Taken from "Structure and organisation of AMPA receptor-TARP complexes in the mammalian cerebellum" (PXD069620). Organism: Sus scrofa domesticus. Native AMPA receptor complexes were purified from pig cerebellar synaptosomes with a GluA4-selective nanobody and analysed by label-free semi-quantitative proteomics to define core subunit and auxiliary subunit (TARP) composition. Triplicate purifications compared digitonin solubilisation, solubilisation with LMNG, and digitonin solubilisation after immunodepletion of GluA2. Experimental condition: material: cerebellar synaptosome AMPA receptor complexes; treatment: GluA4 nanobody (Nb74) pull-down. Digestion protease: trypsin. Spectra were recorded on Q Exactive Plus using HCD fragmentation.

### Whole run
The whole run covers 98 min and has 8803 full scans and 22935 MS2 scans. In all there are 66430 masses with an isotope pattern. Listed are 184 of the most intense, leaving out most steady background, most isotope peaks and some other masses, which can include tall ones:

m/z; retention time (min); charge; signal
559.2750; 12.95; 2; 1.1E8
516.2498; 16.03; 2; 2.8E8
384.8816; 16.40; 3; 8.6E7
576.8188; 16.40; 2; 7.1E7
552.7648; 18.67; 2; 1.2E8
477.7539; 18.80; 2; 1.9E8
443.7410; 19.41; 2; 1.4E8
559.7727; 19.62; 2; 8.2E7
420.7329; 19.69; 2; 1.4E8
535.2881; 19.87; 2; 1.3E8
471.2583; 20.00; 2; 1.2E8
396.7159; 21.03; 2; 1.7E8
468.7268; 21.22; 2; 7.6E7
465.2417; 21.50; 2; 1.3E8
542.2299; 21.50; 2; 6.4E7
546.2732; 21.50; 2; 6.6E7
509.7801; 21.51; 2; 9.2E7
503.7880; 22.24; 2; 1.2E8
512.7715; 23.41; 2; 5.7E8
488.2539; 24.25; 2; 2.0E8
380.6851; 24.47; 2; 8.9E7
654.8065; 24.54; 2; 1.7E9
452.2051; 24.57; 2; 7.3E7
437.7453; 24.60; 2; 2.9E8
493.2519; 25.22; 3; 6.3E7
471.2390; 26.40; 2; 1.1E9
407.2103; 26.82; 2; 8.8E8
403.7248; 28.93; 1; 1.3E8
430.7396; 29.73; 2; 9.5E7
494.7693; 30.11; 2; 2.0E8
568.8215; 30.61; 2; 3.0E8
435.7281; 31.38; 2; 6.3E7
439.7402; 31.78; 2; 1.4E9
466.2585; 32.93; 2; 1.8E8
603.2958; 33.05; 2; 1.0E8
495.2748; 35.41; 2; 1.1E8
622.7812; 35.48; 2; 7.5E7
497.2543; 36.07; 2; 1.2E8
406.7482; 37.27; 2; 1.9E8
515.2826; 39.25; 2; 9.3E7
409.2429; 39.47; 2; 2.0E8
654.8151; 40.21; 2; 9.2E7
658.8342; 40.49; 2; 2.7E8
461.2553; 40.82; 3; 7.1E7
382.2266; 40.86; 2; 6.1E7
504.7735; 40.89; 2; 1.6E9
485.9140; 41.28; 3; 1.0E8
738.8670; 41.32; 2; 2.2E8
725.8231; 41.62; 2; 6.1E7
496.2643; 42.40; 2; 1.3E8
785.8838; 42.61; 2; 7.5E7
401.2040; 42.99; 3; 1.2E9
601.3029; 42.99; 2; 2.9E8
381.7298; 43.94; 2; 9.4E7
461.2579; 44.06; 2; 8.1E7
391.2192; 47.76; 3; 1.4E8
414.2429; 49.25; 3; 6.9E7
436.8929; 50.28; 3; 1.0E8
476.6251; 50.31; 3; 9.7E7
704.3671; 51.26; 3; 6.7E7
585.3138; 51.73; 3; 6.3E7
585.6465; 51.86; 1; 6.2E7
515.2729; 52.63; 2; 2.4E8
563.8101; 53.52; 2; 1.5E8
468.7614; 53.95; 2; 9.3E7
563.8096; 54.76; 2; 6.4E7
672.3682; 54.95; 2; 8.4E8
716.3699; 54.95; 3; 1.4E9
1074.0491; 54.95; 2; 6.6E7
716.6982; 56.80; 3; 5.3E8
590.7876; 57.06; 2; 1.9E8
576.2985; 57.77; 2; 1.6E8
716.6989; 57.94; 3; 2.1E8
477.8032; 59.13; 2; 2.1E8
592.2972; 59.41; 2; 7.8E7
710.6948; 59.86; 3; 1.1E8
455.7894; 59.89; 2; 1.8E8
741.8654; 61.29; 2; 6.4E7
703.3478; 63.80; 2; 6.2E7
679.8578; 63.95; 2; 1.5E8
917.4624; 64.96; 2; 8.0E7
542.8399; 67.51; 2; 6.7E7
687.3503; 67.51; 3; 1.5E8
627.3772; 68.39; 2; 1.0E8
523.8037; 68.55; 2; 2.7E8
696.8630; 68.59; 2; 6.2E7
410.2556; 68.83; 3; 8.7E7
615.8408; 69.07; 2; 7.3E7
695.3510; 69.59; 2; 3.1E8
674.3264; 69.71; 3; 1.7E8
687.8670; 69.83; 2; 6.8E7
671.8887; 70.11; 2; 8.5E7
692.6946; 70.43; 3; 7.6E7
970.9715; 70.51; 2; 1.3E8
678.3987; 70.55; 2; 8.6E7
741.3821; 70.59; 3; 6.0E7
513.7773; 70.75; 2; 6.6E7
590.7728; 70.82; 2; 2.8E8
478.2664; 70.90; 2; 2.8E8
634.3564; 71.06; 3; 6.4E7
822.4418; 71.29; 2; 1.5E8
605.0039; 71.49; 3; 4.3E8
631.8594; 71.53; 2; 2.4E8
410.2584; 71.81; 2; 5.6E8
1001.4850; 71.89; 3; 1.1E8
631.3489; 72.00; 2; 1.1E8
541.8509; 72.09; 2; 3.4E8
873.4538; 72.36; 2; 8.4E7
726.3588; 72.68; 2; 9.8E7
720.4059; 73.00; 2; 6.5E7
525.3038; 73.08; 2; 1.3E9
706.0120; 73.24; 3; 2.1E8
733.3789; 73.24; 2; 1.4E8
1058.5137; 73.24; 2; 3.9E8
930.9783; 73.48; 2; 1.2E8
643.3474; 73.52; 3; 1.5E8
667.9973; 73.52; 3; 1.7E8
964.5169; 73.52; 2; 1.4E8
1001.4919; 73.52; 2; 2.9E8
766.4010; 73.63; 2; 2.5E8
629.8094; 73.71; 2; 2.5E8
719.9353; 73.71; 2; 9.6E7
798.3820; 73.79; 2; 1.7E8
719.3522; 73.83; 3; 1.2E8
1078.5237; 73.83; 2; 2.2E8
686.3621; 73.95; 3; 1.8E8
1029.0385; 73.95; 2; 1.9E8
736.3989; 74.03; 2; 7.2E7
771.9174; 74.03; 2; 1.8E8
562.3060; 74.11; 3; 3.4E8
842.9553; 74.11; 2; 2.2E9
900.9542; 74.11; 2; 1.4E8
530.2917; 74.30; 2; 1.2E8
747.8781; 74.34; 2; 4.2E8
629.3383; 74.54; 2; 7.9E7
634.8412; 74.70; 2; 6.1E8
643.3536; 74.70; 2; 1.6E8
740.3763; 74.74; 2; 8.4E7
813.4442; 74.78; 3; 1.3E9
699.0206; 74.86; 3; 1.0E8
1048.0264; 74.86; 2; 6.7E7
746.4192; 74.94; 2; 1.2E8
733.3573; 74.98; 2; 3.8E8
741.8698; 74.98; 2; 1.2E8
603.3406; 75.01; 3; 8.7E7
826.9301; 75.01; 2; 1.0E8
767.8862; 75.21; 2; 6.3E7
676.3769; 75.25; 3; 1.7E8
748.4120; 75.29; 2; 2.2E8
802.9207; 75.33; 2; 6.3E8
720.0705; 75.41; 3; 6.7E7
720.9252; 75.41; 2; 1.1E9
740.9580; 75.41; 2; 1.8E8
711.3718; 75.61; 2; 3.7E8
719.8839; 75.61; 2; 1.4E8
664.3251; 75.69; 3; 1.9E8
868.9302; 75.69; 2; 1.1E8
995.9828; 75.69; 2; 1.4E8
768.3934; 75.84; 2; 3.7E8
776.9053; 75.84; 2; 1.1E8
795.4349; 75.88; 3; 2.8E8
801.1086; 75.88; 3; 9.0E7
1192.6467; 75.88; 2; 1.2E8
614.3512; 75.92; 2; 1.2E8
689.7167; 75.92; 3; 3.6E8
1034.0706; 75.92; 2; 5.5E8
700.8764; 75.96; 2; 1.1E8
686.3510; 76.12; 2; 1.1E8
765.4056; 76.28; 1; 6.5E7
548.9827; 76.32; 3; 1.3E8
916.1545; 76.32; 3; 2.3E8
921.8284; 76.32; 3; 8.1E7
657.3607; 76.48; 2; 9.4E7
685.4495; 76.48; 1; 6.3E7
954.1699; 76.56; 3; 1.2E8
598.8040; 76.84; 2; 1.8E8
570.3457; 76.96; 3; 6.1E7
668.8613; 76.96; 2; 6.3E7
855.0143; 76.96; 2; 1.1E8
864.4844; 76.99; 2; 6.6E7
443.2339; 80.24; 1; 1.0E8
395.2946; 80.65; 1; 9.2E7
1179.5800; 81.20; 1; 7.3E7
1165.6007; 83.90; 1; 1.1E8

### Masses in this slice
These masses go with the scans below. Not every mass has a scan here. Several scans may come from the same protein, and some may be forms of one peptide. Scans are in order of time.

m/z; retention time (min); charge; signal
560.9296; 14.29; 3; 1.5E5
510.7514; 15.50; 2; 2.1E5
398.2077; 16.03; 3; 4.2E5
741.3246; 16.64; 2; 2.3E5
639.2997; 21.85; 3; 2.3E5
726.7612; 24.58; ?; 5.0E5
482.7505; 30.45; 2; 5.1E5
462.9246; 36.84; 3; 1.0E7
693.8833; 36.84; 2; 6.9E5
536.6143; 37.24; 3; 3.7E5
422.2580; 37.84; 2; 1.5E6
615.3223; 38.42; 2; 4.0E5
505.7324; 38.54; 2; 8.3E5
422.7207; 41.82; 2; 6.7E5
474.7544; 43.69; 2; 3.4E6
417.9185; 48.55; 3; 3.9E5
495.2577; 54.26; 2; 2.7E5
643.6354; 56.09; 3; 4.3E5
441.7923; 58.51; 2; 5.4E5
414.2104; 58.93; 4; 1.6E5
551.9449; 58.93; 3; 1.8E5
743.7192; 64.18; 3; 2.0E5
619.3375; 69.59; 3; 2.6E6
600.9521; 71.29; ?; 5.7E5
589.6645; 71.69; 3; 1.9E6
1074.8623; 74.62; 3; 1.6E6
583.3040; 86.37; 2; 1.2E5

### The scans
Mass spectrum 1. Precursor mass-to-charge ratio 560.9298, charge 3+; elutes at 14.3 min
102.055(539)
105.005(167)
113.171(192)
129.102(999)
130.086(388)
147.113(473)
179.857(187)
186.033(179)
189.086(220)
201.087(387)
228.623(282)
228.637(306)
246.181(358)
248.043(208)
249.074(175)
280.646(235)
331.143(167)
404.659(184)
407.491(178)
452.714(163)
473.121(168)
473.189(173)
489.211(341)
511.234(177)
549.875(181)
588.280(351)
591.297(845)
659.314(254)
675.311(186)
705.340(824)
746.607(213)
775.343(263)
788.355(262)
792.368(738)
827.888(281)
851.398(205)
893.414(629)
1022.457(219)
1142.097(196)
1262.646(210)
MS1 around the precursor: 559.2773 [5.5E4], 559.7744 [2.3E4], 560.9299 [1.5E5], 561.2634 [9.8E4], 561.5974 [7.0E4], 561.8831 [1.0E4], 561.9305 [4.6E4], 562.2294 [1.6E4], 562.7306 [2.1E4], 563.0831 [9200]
Peptide call: AKEC[Carbamidomethyl]VAETSNSEEVK (0.99)
Protein: Kinectin 1 (KTN1, A0A4X1W7P8)
Assigned peaks:
102.055	imm E
129.102	y1-H2O
130.086	y1-NH3
147.113	y1
189.086	TS internal
201.087	AE internal
246.181	y2
331.143	C[Carbamidomethyl]VA internal
489.211	b4
588.280	b5
591.297	y5
659.314	b6
705.340	y6
775.343	y7-NH3
788.355	b7
792.368	y7
893.414	y8
1022.457	y9

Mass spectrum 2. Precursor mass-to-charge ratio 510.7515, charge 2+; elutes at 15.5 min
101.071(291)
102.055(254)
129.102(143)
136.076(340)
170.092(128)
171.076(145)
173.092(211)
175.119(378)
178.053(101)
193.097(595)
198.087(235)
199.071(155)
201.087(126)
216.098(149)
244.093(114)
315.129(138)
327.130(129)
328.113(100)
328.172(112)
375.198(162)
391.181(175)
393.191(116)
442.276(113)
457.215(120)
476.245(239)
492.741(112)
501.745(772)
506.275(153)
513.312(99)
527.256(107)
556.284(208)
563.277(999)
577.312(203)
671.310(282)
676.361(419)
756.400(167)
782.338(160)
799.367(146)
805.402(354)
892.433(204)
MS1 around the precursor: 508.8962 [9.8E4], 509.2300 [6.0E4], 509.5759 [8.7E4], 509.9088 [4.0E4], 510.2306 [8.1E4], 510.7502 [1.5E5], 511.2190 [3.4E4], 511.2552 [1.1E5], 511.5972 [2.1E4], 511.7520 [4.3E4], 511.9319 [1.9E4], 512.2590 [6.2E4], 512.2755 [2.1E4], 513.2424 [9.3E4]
Peptide call: QSELSTAER (0.99)
Protein: Coiled-coil domain-containing protein 22 (CCDC22, A0A8D1UY53)
Assigned peaks:
101.071	a1
102.055	imm E
173.092	TA internal
175.119	y1
198.087	b2-H2O
199.071	b2-NH3
201.087	AE internal
216.098	b2
327.130	b3-H2O
328.113	b3-NH3
375.198	y3
476.245	y4
501.745	precursor-H2O^2
563.277	y5
676.361	y6
805.402	y7
892.433	y8

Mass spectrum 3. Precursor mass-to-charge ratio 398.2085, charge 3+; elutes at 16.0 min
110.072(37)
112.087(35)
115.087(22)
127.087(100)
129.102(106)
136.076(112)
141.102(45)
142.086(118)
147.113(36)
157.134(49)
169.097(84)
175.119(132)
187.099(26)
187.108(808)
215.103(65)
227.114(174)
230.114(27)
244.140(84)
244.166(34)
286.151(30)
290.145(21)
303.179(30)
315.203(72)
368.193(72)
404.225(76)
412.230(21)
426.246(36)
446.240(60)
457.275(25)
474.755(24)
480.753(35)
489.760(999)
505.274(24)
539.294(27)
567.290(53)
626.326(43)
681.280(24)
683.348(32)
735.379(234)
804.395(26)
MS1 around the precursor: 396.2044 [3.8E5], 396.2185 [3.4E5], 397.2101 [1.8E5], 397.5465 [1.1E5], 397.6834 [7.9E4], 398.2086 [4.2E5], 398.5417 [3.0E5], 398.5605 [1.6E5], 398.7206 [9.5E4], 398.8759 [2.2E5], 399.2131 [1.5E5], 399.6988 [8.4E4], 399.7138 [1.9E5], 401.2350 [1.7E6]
Peptide call: DVSRPAYTQR (0.99)
Protein: Coiled-coil domain-containing protein 22 (CCDC22, A0A8D1UY53)
Assigned peaks:
112.087	imm R-NH3
136.076	imm Y
141.102	PA-CO internal
169.097	PA internal
175.119	y1
187.108	a2
215.103	b2
230.114	TQ internal
244.140	SR internal
286.151	y2-NH3
303.179	y2
368.193	y6^2
404.225	y3
412.230	SRPA internal
446.240	y7^2
480.753	y8-H2O^2
489.760	y8^2
539.294	y9^2
567.290	y4
626.326	b6
735.379	y6

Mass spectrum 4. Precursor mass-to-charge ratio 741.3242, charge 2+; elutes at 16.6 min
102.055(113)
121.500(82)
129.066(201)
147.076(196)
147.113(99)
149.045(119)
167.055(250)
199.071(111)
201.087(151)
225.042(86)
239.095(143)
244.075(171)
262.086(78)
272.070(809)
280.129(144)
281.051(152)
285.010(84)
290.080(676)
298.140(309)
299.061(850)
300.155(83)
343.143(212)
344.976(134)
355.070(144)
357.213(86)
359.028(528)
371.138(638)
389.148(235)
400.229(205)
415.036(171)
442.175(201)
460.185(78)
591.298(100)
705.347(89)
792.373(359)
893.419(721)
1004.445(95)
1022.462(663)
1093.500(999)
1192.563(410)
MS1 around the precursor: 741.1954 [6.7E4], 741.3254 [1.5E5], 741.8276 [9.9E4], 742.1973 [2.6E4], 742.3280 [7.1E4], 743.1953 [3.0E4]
Compared with scan 1, this peptide measures about 199.13 Da lighter. The peaks in common include that scan's y1, y5, y6, y7, y8 and y9. Shifted by that mass: that scan's b4 to 290.080 (b2 here), b5 to 389.148 (b3 here), b6 to 460.185 (b4 here).
Peptide call: EC[Carbamidomethyl]VAETSNSEEVK (0.99)
Protein: Kinectin 1 (KTN1, A0A4X1W7P8)
Assigned peaks:
102.055	a1
147.113	y1
201.087	AE internal
262.086	a2
272.070	b2-H2O
290.080	b2
300.155	VAE internal
357.213	y3-H2O
371.138	b3-H2O
389.148	b3
442.175	b4-H2O
460.185	b4
591.298	y5
705.347	y6
792.373	y7
893.419	y8
1004.445	y9-H2O
1022.462	y9
1093.500	y10
1192.563	y11

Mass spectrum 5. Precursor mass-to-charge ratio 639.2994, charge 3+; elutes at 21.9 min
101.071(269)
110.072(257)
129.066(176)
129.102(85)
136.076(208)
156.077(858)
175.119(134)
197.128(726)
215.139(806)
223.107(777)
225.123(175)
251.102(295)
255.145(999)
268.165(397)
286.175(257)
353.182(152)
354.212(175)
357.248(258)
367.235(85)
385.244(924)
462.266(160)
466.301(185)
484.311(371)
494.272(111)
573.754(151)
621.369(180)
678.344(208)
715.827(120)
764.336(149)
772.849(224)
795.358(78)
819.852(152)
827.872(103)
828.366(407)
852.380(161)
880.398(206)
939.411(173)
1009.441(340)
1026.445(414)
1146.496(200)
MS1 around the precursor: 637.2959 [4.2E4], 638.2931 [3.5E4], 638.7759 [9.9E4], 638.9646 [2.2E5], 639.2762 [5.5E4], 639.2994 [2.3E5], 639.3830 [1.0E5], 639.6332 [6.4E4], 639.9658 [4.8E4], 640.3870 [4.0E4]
Peptide call: EIQNGNLHESDSESVTR selected as M+1 (0.99)
Protein: Kinectin 1 (KTN1, A0A4X1W7P8)
Assigned peaks:
101.071	imm Q
110.072	imm H
175.119	y1
215.139	a2
225.123	b2-H2O
353.182	b3-H2O
462.266	y4
573.754	y10^2
678.344	y6
715.827	y13^2
764.336	y14-NH3^2
772.849	y14^2
827.872	y15-H2O^2
828.366	y15-NH3^2
880.398	y8
1009.441	y9
1146.496	y10

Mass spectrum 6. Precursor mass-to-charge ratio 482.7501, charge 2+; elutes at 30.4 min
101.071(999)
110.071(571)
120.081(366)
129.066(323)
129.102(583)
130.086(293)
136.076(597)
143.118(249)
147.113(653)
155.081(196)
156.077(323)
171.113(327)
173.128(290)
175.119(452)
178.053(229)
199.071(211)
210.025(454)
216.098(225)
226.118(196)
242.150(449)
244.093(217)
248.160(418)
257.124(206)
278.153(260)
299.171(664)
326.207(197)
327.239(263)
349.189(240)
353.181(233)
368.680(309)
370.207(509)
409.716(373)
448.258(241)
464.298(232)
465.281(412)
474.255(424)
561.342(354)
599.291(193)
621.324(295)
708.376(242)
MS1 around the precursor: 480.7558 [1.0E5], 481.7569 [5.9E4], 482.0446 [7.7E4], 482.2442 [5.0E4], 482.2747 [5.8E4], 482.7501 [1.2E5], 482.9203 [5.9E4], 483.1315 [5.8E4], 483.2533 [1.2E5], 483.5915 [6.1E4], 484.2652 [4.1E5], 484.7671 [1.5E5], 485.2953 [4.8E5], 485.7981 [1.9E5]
Peptide call: GAQM[Oxidation]IVAMK (0.99)
Protein: Protein-serine O-palmitoleoyltransferase porcupine (PORCN, A0A287A5T7)
Assigned peaks:
101.071	a2
129.066	b2
129.102	y1-H2O
130.086	y1-NH3
147.113	y1
257.124	b3
278.153	y2
349.189	y3
448.258	y4
561.342	y5
708.376	y6

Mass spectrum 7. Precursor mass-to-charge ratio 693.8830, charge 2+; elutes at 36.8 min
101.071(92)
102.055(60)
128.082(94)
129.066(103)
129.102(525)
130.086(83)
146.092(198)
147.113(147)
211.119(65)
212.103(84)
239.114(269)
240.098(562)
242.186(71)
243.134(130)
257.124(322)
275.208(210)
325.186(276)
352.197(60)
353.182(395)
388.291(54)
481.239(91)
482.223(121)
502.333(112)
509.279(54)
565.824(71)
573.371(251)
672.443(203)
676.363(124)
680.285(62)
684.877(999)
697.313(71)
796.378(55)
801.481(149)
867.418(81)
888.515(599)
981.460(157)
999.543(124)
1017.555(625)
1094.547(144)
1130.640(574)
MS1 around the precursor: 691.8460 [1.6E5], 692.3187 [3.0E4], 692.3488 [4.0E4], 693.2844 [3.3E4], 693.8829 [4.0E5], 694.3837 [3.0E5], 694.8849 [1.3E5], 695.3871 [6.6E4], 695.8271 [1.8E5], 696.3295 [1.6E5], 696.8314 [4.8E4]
Peptide call: QQIESEVANLKK (0.99)
Protein: COP9 signalosome subunit 7A (COPS7A, A0A5G2QKU4)
Assigned peaks:
101.071	a1
102.055	imm E
129.102	y1-H2O
130.086	y1-NH3
147.113	y1
239.114	b2-H2O
240.098	b2-NH3
242.186	LK internal
243.134	IE internal
257.124	b2
275.208	y2
352.197	b3-H2O
353.182	b3-NH3
388.291	y3
481.239	b4-H2O
482.223	b4-NH3
502.333	y4
509.279	y9^2
565.824	y10^2
573.371	y5
672.443	y6
684.877	precursor-H2O^2
697.313	b6-H2O
796.378	b7-H2O
801.481	y7
867.418	b8-H2O
888.515	y8
981.460	b9-H2O
999.543	y9-H2O
1017.555	y9
1094.547	b10-H2O
1130.640	y10

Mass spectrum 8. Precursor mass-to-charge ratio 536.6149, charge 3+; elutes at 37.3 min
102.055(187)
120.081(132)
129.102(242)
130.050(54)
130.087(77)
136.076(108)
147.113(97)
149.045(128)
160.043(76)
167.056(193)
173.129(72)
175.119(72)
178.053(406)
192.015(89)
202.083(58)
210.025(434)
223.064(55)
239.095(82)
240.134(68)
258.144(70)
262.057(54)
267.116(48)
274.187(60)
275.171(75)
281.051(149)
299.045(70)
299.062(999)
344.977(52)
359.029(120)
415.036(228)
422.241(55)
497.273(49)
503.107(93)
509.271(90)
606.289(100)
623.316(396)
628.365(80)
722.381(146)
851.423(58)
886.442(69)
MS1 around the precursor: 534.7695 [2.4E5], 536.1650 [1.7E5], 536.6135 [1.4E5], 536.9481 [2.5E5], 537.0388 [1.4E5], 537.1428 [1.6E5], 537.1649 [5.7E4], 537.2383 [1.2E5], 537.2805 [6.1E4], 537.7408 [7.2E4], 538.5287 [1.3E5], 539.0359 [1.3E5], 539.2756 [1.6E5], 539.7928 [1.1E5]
Peptide call: KKELEEEVNSFQK (0.99)
Protein: Septin 11 (SEPTIN11, A0A8D1KWE4)
Assigned peaks:
102.055	imm E
120.081	imm F
129.102	b2^2
130.087	y1-NH3
147.113	y1
258.144	y2-NH3
275.171	y2
422.241	y3
509.271	y4
606.289	y5-NH3
623.316	y5
628.365	b5
722.381	y6
851.423	y7
886.442	b7

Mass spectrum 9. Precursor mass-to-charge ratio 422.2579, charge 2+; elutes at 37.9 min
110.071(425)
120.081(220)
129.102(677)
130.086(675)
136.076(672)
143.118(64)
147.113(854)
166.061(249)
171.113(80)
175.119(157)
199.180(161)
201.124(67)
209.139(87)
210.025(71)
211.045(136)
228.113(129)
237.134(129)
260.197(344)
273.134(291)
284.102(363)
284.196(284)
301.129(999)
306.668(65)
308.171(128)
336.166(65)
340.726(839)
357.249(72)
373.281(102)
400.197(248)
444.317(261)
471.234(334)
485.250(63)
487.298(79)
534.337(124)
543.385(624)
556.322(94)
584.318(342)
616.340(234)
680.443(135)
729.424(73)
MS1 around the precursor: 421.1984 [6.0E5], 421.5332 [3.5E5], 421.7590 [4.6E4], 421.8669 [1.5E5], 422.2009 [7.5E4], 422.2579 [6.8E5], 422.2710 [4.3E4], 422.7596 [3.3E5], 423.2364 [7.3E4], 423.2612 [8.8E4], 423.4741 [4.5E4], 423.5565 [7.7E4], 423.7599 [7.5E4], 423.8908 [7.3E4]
Peptide call: YHVIAIK (0.95)
Protein: RING-type E3 ubiquitin transferase (A0A8D1FDP6)
Assigned peaks:
110.071	imm H
129.102	y1-H2O
130.086	y1-NH3
136.076	imm Y
147.113	y1
209.139	HV-CO internal
237.134	HV internal
260.197	y2
273.134	a2
284.196	VIA internal
301.129	b2
340.726	y6^2
400.197	b3
444.317	y4
543.385	y5
556.322	a5
584.318	b5
680.443	y6

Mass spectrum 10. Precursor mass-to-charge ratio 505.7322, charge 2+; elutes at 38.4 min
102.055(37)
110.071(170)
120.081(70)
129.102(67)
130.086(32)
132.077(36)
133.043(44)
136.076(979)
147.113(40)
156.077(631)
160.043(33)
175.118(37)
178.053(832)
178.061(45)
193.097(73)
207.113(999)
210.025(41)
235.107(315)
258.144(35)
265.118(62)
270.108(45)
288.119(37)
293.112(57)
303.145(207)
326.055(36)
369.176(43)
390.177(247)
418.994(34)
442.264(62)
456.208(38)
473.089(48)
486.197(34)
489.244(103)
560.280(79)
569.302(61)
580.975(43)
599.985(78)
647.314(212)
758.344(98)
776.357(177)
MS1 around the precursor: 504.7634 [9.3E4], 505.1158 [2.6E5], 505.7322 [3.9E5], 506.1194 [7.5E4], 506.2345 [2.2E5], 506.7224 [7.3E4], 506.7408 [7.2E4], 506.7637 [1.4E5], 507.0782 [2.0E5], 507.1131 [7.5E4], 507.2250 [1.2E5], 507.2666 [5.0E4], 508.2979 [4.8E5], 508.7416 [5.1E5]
Peptide call: AYESAVSFH (0.99)
Protein: Protein-serine O-palmitoleoyltransferase porcupine (PORCN, A0A287A5T7)
Assigned peaks:
102.055	imm E
110.071	imm H
120.081	imm F
136.076	imm Y
156.077	y1
207.113	a2
235.107	b2
258.144	SAV internal
265.118	YE-CO internal
270.108	ESA-H2O internal
288.119	ESA internal
293.112	YE internal
303.145	y2
390.177	y3
489.244	y4
560.280	y5
647.314	y6
758.344	y7-H2O
776.357	y7

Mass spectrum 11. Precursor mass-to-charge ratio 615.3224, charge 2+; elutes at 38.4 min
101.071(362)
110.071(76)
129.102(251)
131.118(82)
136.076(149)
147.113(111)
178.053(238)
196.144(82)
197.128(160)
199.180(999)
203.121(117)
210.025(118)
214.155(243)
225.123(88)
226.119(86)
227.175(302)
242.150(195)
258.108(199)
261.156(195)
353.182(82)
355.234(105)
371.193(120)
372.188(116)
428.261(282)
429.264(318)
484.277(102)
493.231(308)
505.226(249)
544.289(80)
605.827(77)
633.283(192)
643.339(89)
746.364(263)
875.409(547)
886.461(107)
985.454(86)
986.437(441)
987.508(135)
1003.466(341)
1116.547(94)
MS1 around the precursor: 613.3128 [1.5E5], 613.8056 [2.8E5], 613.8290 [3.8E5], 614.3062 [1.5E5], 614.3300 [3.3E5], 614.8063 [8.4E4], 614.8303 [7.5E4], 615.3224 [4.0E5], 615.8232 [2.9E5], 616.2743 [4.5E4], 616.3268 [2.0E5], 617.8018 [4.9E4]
Peptide call: LLQELQDENK (0.99)
Protein: Kinectin 1 (KTN1, A0A4X1W7P8)
Assigned peaks:
101.071	imm Q
129.102	y1-H2O
147.113	y1
199.180	a2
214.155	LQ-CO internal
227.175	b2
242.150	LQ internal
258.108	QE internal
261.156	y2
353.182	LQE-H2O internal
355.234	b3
371.193	LQE internal
372.188	y3-H2O
484.277	b4
493.231	y8-H2O^2
505.226	y4
633.283	y5
746.364	y6
875.409	y7
985.454	y8-H2O
986.437	y8-NH3
1003.466	y8
1116.547	y9

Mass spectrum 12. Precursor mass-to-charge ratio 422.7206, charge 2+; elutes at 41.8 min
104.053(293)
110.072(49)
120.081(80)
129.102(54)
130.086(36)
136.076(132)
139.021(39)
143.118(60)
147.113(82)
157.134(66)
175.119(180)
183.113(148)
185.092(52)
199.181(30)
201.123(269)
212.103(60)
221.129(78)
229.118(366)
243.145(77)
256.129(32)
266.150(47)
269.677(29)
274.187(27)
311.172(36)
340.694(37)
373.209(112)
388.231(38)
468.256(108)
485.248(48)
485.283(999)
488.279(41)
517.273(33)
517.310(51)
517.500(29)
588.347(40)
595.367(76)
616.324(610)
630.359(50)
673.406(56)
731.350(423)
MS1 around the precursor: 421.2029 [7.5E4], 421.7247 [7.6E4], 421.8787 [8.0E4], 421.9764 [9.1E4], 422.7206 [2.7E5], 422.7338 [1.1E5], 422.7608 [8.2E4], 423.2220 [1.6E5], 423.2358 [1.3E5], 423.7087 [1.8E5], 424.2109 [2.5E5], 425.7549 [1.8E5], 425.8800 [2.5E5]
Peptide call: LDMPNVR (0.99)
Protein: COP9 signalosome subunit 7A (COPS7A, A0A5G2QKU4)
Assigned peaks:
104.053	imm M
175.119	y1
201.123	a2
212.103	PN internal
229.118	b2
243.145	y4^2
274.187	y2
311.172	PNV internal
388.231	y3
468.256	y4-NH3
485.283	y4
616.324	y5
731.350	y6

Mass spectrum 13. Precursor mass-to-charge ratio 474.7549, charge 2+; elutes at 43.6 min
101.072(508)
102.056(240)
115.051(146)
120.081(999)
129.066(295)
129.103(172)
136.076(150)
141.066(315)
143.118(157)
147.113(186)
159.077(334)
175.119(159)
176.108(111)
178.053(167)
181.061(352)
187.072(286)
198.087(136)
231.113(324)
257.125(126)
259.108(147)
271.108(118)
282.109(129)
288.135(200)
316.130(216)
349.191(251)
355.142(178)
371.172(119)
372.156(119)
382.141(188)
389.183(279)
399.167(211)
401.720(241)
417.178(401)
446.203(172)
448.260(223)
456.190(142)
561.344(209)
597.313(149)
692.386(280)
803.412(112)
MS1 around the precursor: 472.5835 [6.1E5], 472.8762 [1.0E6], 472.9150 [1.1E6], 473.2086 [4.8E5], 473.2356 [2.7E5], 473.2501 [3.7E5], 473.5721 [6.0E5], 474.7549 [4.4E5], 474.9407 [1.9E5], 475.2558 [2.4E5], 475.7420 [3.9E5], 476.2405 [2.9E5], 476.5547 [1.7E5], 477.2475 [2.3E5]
Against scan 6, the neutral mass is about 15.99 Da lighter. The peaks in common include that scan's b2, b3, y1, y3, y4 and y5. Shifted by that mass: that scan's y6 to 692.386.
Peptide call: GAQMIVAMK (0.99)
Protein: Protein-serine O-palmitoleoyltransferase porcupine (PORCN, A0A287A5T7)
Assigned peaks:
101.072	a2
129.066	b2
129.103	y1-H2O
147.113	y1
257.125	b3
349.191	y3
448.260	y4
561.344	y5
692.386	y6
803.412	y7-NH3

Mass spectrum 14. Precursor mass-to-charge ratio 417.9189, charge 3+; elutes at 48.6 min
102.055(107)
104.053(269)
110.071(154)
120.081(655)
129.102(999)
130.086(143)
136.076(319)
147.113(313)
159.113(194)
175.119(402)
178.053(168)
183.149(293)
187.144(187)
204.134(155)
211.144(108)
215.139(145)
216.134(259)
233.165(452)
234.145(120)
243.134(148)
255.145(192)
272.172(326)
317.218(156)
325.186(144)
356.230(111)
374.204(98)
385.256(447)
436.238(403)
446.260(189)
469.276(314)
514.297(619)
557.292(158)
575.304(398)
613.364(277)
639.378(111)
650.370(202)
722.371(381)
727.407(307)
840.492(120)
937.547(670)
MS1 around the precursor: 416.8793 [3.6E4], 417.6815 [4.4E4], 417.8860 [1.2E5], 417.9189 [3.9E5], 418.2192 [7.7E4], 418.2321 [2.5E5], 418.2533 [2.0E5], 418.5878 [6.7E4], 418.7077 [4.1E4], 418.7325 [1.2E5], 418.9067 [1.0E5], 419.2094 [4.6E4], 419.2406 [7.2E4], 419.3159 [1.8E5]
Peptide call: VSKPLNVELPR (0.99)
Protein: Protein-serine O-palmitoleoyltransferase porcupine (PORCN, A0A287A5T7)
Assigned peaks:
102.055	imm E
159.113	a2
175.119	y1
255.145	y2-NH3
272.172	y2
325.186	PLN internal
385.256	y3
469.276	y8^2
514.297	y4
613.364	y5
639.378	b6
727.407	y6
840.492	y7
937.547	y8

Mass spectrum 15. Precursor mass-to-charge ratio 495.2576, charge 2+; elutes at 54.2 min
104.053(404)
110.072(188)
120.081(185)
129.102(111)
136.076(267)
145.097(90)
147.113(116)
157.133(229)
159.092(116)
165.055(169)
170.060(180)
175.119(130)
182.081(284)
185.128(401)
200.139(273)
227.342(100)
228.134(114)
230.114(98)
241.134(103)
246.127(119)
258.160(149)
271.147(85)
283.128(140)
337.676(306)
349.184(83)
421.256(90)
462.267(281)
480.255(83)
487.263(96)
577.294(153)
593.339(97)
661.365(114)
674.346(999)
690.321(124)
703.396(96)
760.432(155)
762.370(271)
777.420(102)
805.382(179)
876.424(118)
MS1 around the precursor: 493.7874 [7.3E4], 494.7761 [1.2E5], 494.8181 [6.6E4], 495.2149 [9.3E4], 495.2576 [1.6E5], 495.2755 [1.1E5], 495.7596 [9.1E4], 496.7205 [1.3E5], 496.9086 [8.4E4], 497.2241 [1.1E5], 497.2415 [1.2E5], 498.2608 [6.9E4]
Peptide call: LAMPDLSSR (0.99)
Protein: Coiled-coil domain-containing protein 22 (CCDC22, A0A8D1UY53)
Assigned peaks:
104.053	imm M
157.133	a2
175.119	y1
185.128	b2
337.676	y6^2
349.184	y3
462.267	y4
577.294	y5
674.346	y6
805.382	y7
876.424	y8

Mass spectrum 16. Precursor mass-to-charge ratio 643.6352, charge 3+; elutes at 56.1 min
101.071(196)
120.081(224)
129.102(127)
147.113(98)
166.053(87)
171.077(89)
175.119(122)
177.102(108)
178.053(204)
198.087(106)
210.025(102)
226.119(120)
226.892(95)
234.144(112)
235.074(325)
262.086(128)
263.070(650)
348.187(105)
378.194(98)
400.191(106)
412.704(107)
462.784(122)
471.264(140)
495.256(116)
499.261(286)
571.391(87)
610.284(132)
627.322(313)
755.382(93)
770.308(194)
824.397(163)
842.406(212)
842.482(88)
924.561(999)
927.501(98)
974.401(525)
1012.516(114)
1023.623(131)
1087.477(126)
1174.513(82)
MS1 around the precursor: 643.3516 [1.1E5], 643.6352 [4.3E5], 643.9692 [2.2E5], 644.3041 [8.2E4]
Peptide call: RDQVQQSLGFC[Carbamidomethyl]DFNSK (0.99)
Protein: Complement C1q subcomponent subunit A (C1QA, Q69DL0)
Assigned peaks:
101.071	imm Q
120.081	imm F
129.102	y1-H2O
147.113	y1
234.144	y2
348.187	y3
378.194	b6^2
400.191	b3
412.704	b7-H2O^2
471.264	a4
495.256	y4
499.261	b4
610.284	y5
627.322	b5
755.382	b6
770.308	y6
824.397	b7-H2O
842.406	b7
974.401	y8
1012.516	b9
1087.477	y9
1174.513	y10

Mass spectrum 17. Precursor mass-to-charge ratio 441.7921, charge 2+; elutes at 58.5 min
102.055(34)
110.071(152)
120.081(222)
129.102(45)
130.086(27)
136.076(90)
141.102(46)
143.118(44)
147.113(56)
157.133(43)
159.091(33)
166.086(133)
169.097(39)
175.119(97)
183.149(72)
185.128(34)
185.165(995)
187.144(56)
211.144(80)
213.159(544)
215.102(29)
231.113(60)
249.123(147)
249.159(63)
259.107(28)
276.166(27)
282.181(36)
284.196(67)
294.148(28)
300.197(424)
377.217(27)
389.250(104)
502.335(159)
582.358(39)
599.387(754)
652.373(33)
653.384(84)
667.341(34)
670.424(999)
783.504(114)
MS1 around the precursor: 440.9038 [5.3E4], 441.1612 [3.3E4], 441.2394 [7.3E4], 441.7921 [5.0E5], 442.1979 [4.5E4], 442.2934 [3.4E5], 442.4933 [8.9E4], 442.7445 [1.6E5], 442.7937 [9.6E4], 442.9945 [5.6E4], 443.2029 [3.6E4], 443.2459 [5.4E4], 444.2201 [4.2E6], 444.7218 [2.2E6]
Peptide call: VIAPLLTR (0.99)
Protein: Inward rectifier potassium channel 13 (KCNJ13, I3LPQ3)
Assigned peaks:
141.102	AP-CO internal
157.133	IA-CO internal
169.097	AP internal
175.119	y1
183.149	PL-CO internal
185.128	IA internal
185.165	a2
211.144	PL internal
213.159	b2
276.166	y2
282.181	IAP internal
284.196	b3
300.197	y5^2
389.250	y3
502.335	y4
582.358	y5-NH3
599.387	y5
670.424	y6
783.504	y7

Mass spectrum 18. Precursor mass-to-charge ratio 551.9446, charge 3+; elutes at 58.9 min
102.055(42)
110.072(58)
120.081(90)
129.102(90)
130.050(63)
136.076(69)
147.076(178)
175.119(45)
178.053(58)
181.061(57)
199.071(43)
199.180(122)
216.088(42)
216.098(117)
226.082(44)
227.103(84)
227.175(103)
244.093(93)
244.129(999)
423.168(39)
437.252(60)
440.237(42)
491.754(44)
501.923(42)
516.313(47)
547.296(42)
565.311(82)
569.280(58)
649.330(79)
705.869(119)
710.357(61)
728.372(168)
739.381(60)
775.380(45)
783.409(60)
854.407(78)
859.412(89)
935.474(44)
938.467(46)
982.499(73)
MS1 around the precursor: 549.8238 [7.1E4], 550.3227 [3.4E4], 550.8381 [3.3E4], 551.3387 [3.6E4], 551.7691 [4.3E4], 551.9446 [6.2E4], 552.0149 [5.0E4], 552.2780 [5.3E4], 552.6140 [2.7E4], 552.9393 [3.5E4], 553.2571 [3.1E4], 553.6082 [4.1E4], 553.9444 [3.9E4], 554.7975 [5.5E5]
Peptide call: NELDSLKDAVEHQR (0.99)
Protein: Kinectin 1 (KTN1, A0A4X1W7P8)
Assigned peaks:
102.055	imm E
110.072	imm H
175.119	y1
216.098	a2
226.082	b2-H2O
244.093	b2
440.237	y3
491.754	y8^2
569.280	y4
649.330	y11^2
705.869	y12^2
739.381	y6
854.407	y7
982.499	y8

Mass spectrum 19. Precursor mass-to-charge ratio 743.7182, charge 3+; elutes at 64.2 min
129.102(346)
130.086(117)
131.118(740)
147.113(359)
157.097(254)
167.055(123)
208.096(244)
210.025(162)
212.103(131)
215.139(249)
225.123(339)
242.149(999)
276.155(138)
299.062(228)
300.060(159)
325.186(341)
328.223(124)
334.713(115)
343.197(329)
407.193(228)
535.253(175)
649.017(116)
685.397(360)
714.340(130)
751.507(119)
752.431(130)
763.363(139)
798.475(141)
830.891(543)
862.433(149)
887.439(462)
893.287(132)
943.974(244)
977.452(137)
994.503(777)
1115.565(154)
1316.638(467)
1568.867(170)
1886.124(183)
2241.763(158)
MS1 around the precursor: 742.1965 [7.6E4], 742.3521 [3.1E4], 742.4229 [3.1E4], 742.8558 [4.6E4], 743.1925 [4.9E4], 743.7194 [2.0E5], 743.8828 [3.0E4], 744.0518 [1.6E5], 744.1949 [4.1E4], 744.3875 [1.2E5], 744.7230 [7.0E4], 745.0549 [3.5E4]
Peptide call: LQTLISEQPNKDVVEQMEK (0.99)
Protein: Kinectin 1 (KTN1, A0A4X1W7P8)
Assigned peaks:
129.102	y1-H2O
130.086	y1-NH3
147.113	y1
212.103	PN internal
215.139	TL internal
225.123	b2-NH3
242.149	b2
276.155	y2
325.186	b3-H2O
328.223	TLI internal
343.197	b3
407.193	y3
535.253	y4
714.340	y12-NH3^2
763.363	y6
830.891	y14^2
862.433	y7
887.439	y15^2
943.974	y16^2
977.452	y8
994.503	y17^2
1316.638	y11

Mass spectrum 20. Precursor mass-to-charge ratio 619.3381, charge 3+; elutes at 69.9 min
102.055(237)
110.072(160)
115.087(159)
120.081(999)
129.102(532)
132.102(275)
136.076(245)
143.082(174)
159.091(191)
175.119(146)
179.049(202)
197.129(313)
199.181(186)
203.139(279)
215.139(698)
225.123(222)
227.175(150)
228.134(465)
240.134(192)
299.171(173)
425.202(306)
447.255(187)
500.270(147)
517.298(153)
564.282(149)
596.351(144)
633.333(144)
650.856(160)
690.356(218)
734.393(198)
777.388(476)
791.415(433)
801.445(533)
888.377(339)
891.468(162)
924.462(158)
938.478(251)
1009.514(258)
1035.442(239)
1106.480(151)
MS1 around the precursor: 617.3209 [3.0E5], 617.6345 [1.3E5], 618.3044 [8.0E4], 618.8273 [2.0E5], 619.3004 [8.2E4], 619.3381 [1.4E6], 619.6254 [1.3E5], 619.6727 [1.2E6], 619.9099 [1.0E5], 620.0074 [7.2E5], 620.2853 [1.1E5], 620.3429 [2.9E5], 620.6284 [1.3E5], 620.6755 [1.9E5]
Peptide call: EIEALKEEIGNIQLEK (0.90)
Protein: Kinectin 1 (KTN1, A0A4X1W7P8)
Assigned peaks:
102.055	a1
129.102	y1-H2O
215.139	a2
225.123	b2-H2O
425.202	b4-H2O
500.270	y4-NH3
517.298	y4
650.856	y11^2
734.393	b13^2
801.445	y7
924.462	b8-H2O

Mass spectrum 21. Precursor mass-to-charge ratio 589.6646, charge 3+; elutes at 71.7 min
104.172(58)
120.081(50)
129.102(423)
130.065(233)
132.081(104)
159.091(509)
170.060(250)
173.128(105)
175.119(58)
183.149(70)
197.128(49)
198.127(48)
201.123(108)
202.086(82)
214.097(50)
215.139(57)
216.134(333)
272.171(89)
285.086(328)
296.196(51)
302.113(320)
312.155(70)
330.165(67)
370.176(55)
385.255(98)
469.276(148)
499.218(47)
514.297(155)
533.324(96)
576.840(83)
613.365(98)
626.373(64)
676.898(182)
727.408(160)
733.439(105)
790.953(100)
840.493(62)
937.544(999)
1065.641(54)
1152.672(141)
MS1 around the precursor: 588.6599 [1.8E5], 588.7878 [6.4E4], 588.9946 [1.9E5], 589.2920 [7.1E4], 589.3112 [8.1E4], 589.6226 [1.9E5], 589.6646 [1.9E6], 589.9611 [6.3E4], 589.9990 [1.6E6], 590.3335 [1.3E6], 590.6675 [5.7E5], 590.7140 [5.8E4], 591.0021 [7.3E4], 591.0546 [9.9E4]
Against scan 14, the neutral mass is about 515.24 Da heavier. Shared peaks include that scan's y2, y3, y4, y5, y6, y7, y8 and y8^2.
Peptide call: WDLTVSKPLNVELPR (0.99)
Protein: Protein-serine O-palmitoleoyltransferase porcupine (PORCN, A0A287A5T7)
Assigned peaks:
159.091	imm W
173.128	TV-CO internal
175.119	y1
197.128	LT-H2O internal
201.123	TV internal
215.139	LT internal
216.134	SK internal
272.171	y2
302.113	b2
312.155	DLT-H2O internal
330.165	DLT internal
385.255	y3
469.276	y8^2
514.297	y4
533.324	y9^2
576.840	y10^2
613.365	y5
626.373	y11^2
676.898	y12^2
727.408	y6
733.439	y13^2
790.953	y14^2
840.493	y7
937.544	y8
1065.641	y9
1152.672	y10

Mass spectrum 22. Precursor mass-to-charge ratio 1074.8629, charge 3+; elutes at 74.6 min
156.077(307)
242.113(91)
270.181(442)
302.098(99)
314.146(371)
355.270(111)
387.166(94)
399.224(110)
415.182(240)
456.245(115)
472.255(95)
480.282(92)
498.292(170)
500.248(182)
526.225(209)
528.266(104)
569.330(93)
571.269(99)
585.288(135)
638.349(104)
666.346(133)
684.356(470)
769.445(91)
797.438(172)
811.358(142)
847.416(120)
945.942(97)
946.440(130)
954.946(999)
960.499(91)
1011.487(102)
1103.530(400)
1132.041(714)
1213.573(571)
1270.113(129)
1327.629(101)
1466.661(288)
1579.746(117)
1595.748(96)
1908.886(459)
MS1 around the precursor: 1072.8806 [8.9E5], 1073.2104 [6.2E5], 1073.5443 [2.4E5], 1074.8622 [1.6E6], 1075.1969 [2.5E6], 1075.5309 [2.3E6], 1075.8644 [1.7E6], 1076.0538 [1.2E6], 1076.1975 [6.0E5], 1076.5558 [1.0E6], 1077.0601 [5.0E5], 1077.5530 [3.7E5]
Peptide call: no peptide assigned

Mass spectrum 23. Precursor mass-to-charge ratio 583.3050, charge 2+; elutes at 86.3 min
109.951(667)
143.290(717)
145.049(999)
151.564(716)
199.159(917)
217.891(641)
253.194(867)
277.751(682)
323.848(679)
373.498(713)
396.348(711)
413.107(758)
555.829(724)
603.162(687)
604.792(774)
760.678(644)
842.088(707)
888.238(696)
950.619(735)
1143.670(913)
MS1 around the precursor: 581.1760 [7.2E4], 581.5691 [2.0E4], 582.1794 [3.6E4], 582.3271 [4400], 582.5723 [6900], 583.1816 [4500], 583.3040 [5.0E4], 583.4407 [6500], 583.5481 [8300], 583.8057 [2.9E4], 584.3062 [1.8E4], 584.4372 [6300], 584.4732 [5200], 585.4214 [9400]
Peptide call: no reliable match

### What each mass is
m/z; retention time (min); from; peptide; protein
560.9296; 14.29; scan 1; AKEC[Carbamidomethyl]VAETSNSEEVK; KTN1
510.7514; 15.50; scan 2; QSELSTAER; CCDC22
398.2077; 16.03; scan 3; DVSRPAYTQR; CCDC22
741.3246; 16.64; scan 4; EC[Carbamidomethyl]VAETSNSEEVK; KTN1
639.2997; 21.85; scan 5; EIQNGNLHESDSESVTR selected as M+1; KTN1
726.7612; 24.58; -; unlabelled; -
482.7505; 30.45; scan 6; GAQM[Oxidation]IVAMK; PORCN
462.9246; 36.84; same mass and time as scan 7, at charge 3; QQIESEVANLKK; COPS7A
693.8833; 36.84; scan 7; QQIESEVANLKK; COPS7A
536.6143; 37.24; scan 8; KKELEEEVNSFQK; SEPTIN11
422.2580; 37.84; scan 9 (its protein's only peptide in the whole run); YHVIAIK; RING-type E3 ubiquitin transferase (A0A8D1FDP6) (rests on one peptide)
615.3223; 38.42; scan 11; LLQELQDENK; KTN1
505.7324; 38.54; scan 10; AYESAVSFH; PORCN
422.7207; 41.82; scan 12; LDMPNVR; COPS7A
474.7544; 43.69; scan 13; GAQMIVAMK; PORCN
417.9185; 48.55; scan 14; VSKPLNVELPR; PORCN
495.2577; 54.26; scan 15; LAMPDLSSR; CCDC22
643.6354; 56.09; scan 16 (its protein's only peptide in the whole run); RDQVQQSLGFC[Carbamidomethyl]DFNSK; C1QA (rests on one peptide)
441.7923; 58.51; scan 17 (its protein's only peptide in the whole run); VIAPLLTR; KCNJ13 (rests on one peptide)
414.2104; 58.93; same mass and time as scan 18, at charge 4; NELDSLKDAVEHQR; KTN1
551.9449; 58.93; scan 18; NELDSLKDAVEHQR; KTN1
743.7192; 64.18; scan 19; LQTLISEQPNKDVVEQMEK; KTN1
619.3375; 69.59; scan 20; EIEALKEEIGNIQLEK; KTN1
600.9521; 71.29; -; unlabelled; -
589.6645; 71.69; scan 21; WDLTVSKPLNVELPR; PORCN
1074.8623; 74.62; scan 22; unlabelled; -
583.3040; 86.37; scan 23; unlabelled; -

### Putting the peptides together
- Scans 1, 4, 5, 11, 18, 19 and 20: 7 peptides of Kinectin 1 (KTN1, A0A4X1W7P8). These scans cover residues 66-82, 717-735, 837-852, 962-971, 1013-1026 and 1102-1116 of its 1380 residues.
- Scans 2, 3 and 15: 3 peptides of Coiled-coil domain-containing protein 22 (CCDC22, A0A8D1UY53). These scans cover residues 305-313, 507-515 and 623-632 of its 825 residues.
- Scans 6, 10, 13, 14 and 21: 4 peptides of Protein-serine O-palmitoleoyltransferase porcupine (PORCN, A0A287A5T7). These scans cover residues 125-133, 244-252 and 282-296 of its 461 residues.
- Scans 7 and 12: 2 peptides of COP9 signalosome subunit 7A (COPS7A, A0A5G2QKU4). These scans cover residues 47-53 and 207-218 of its 297 residues.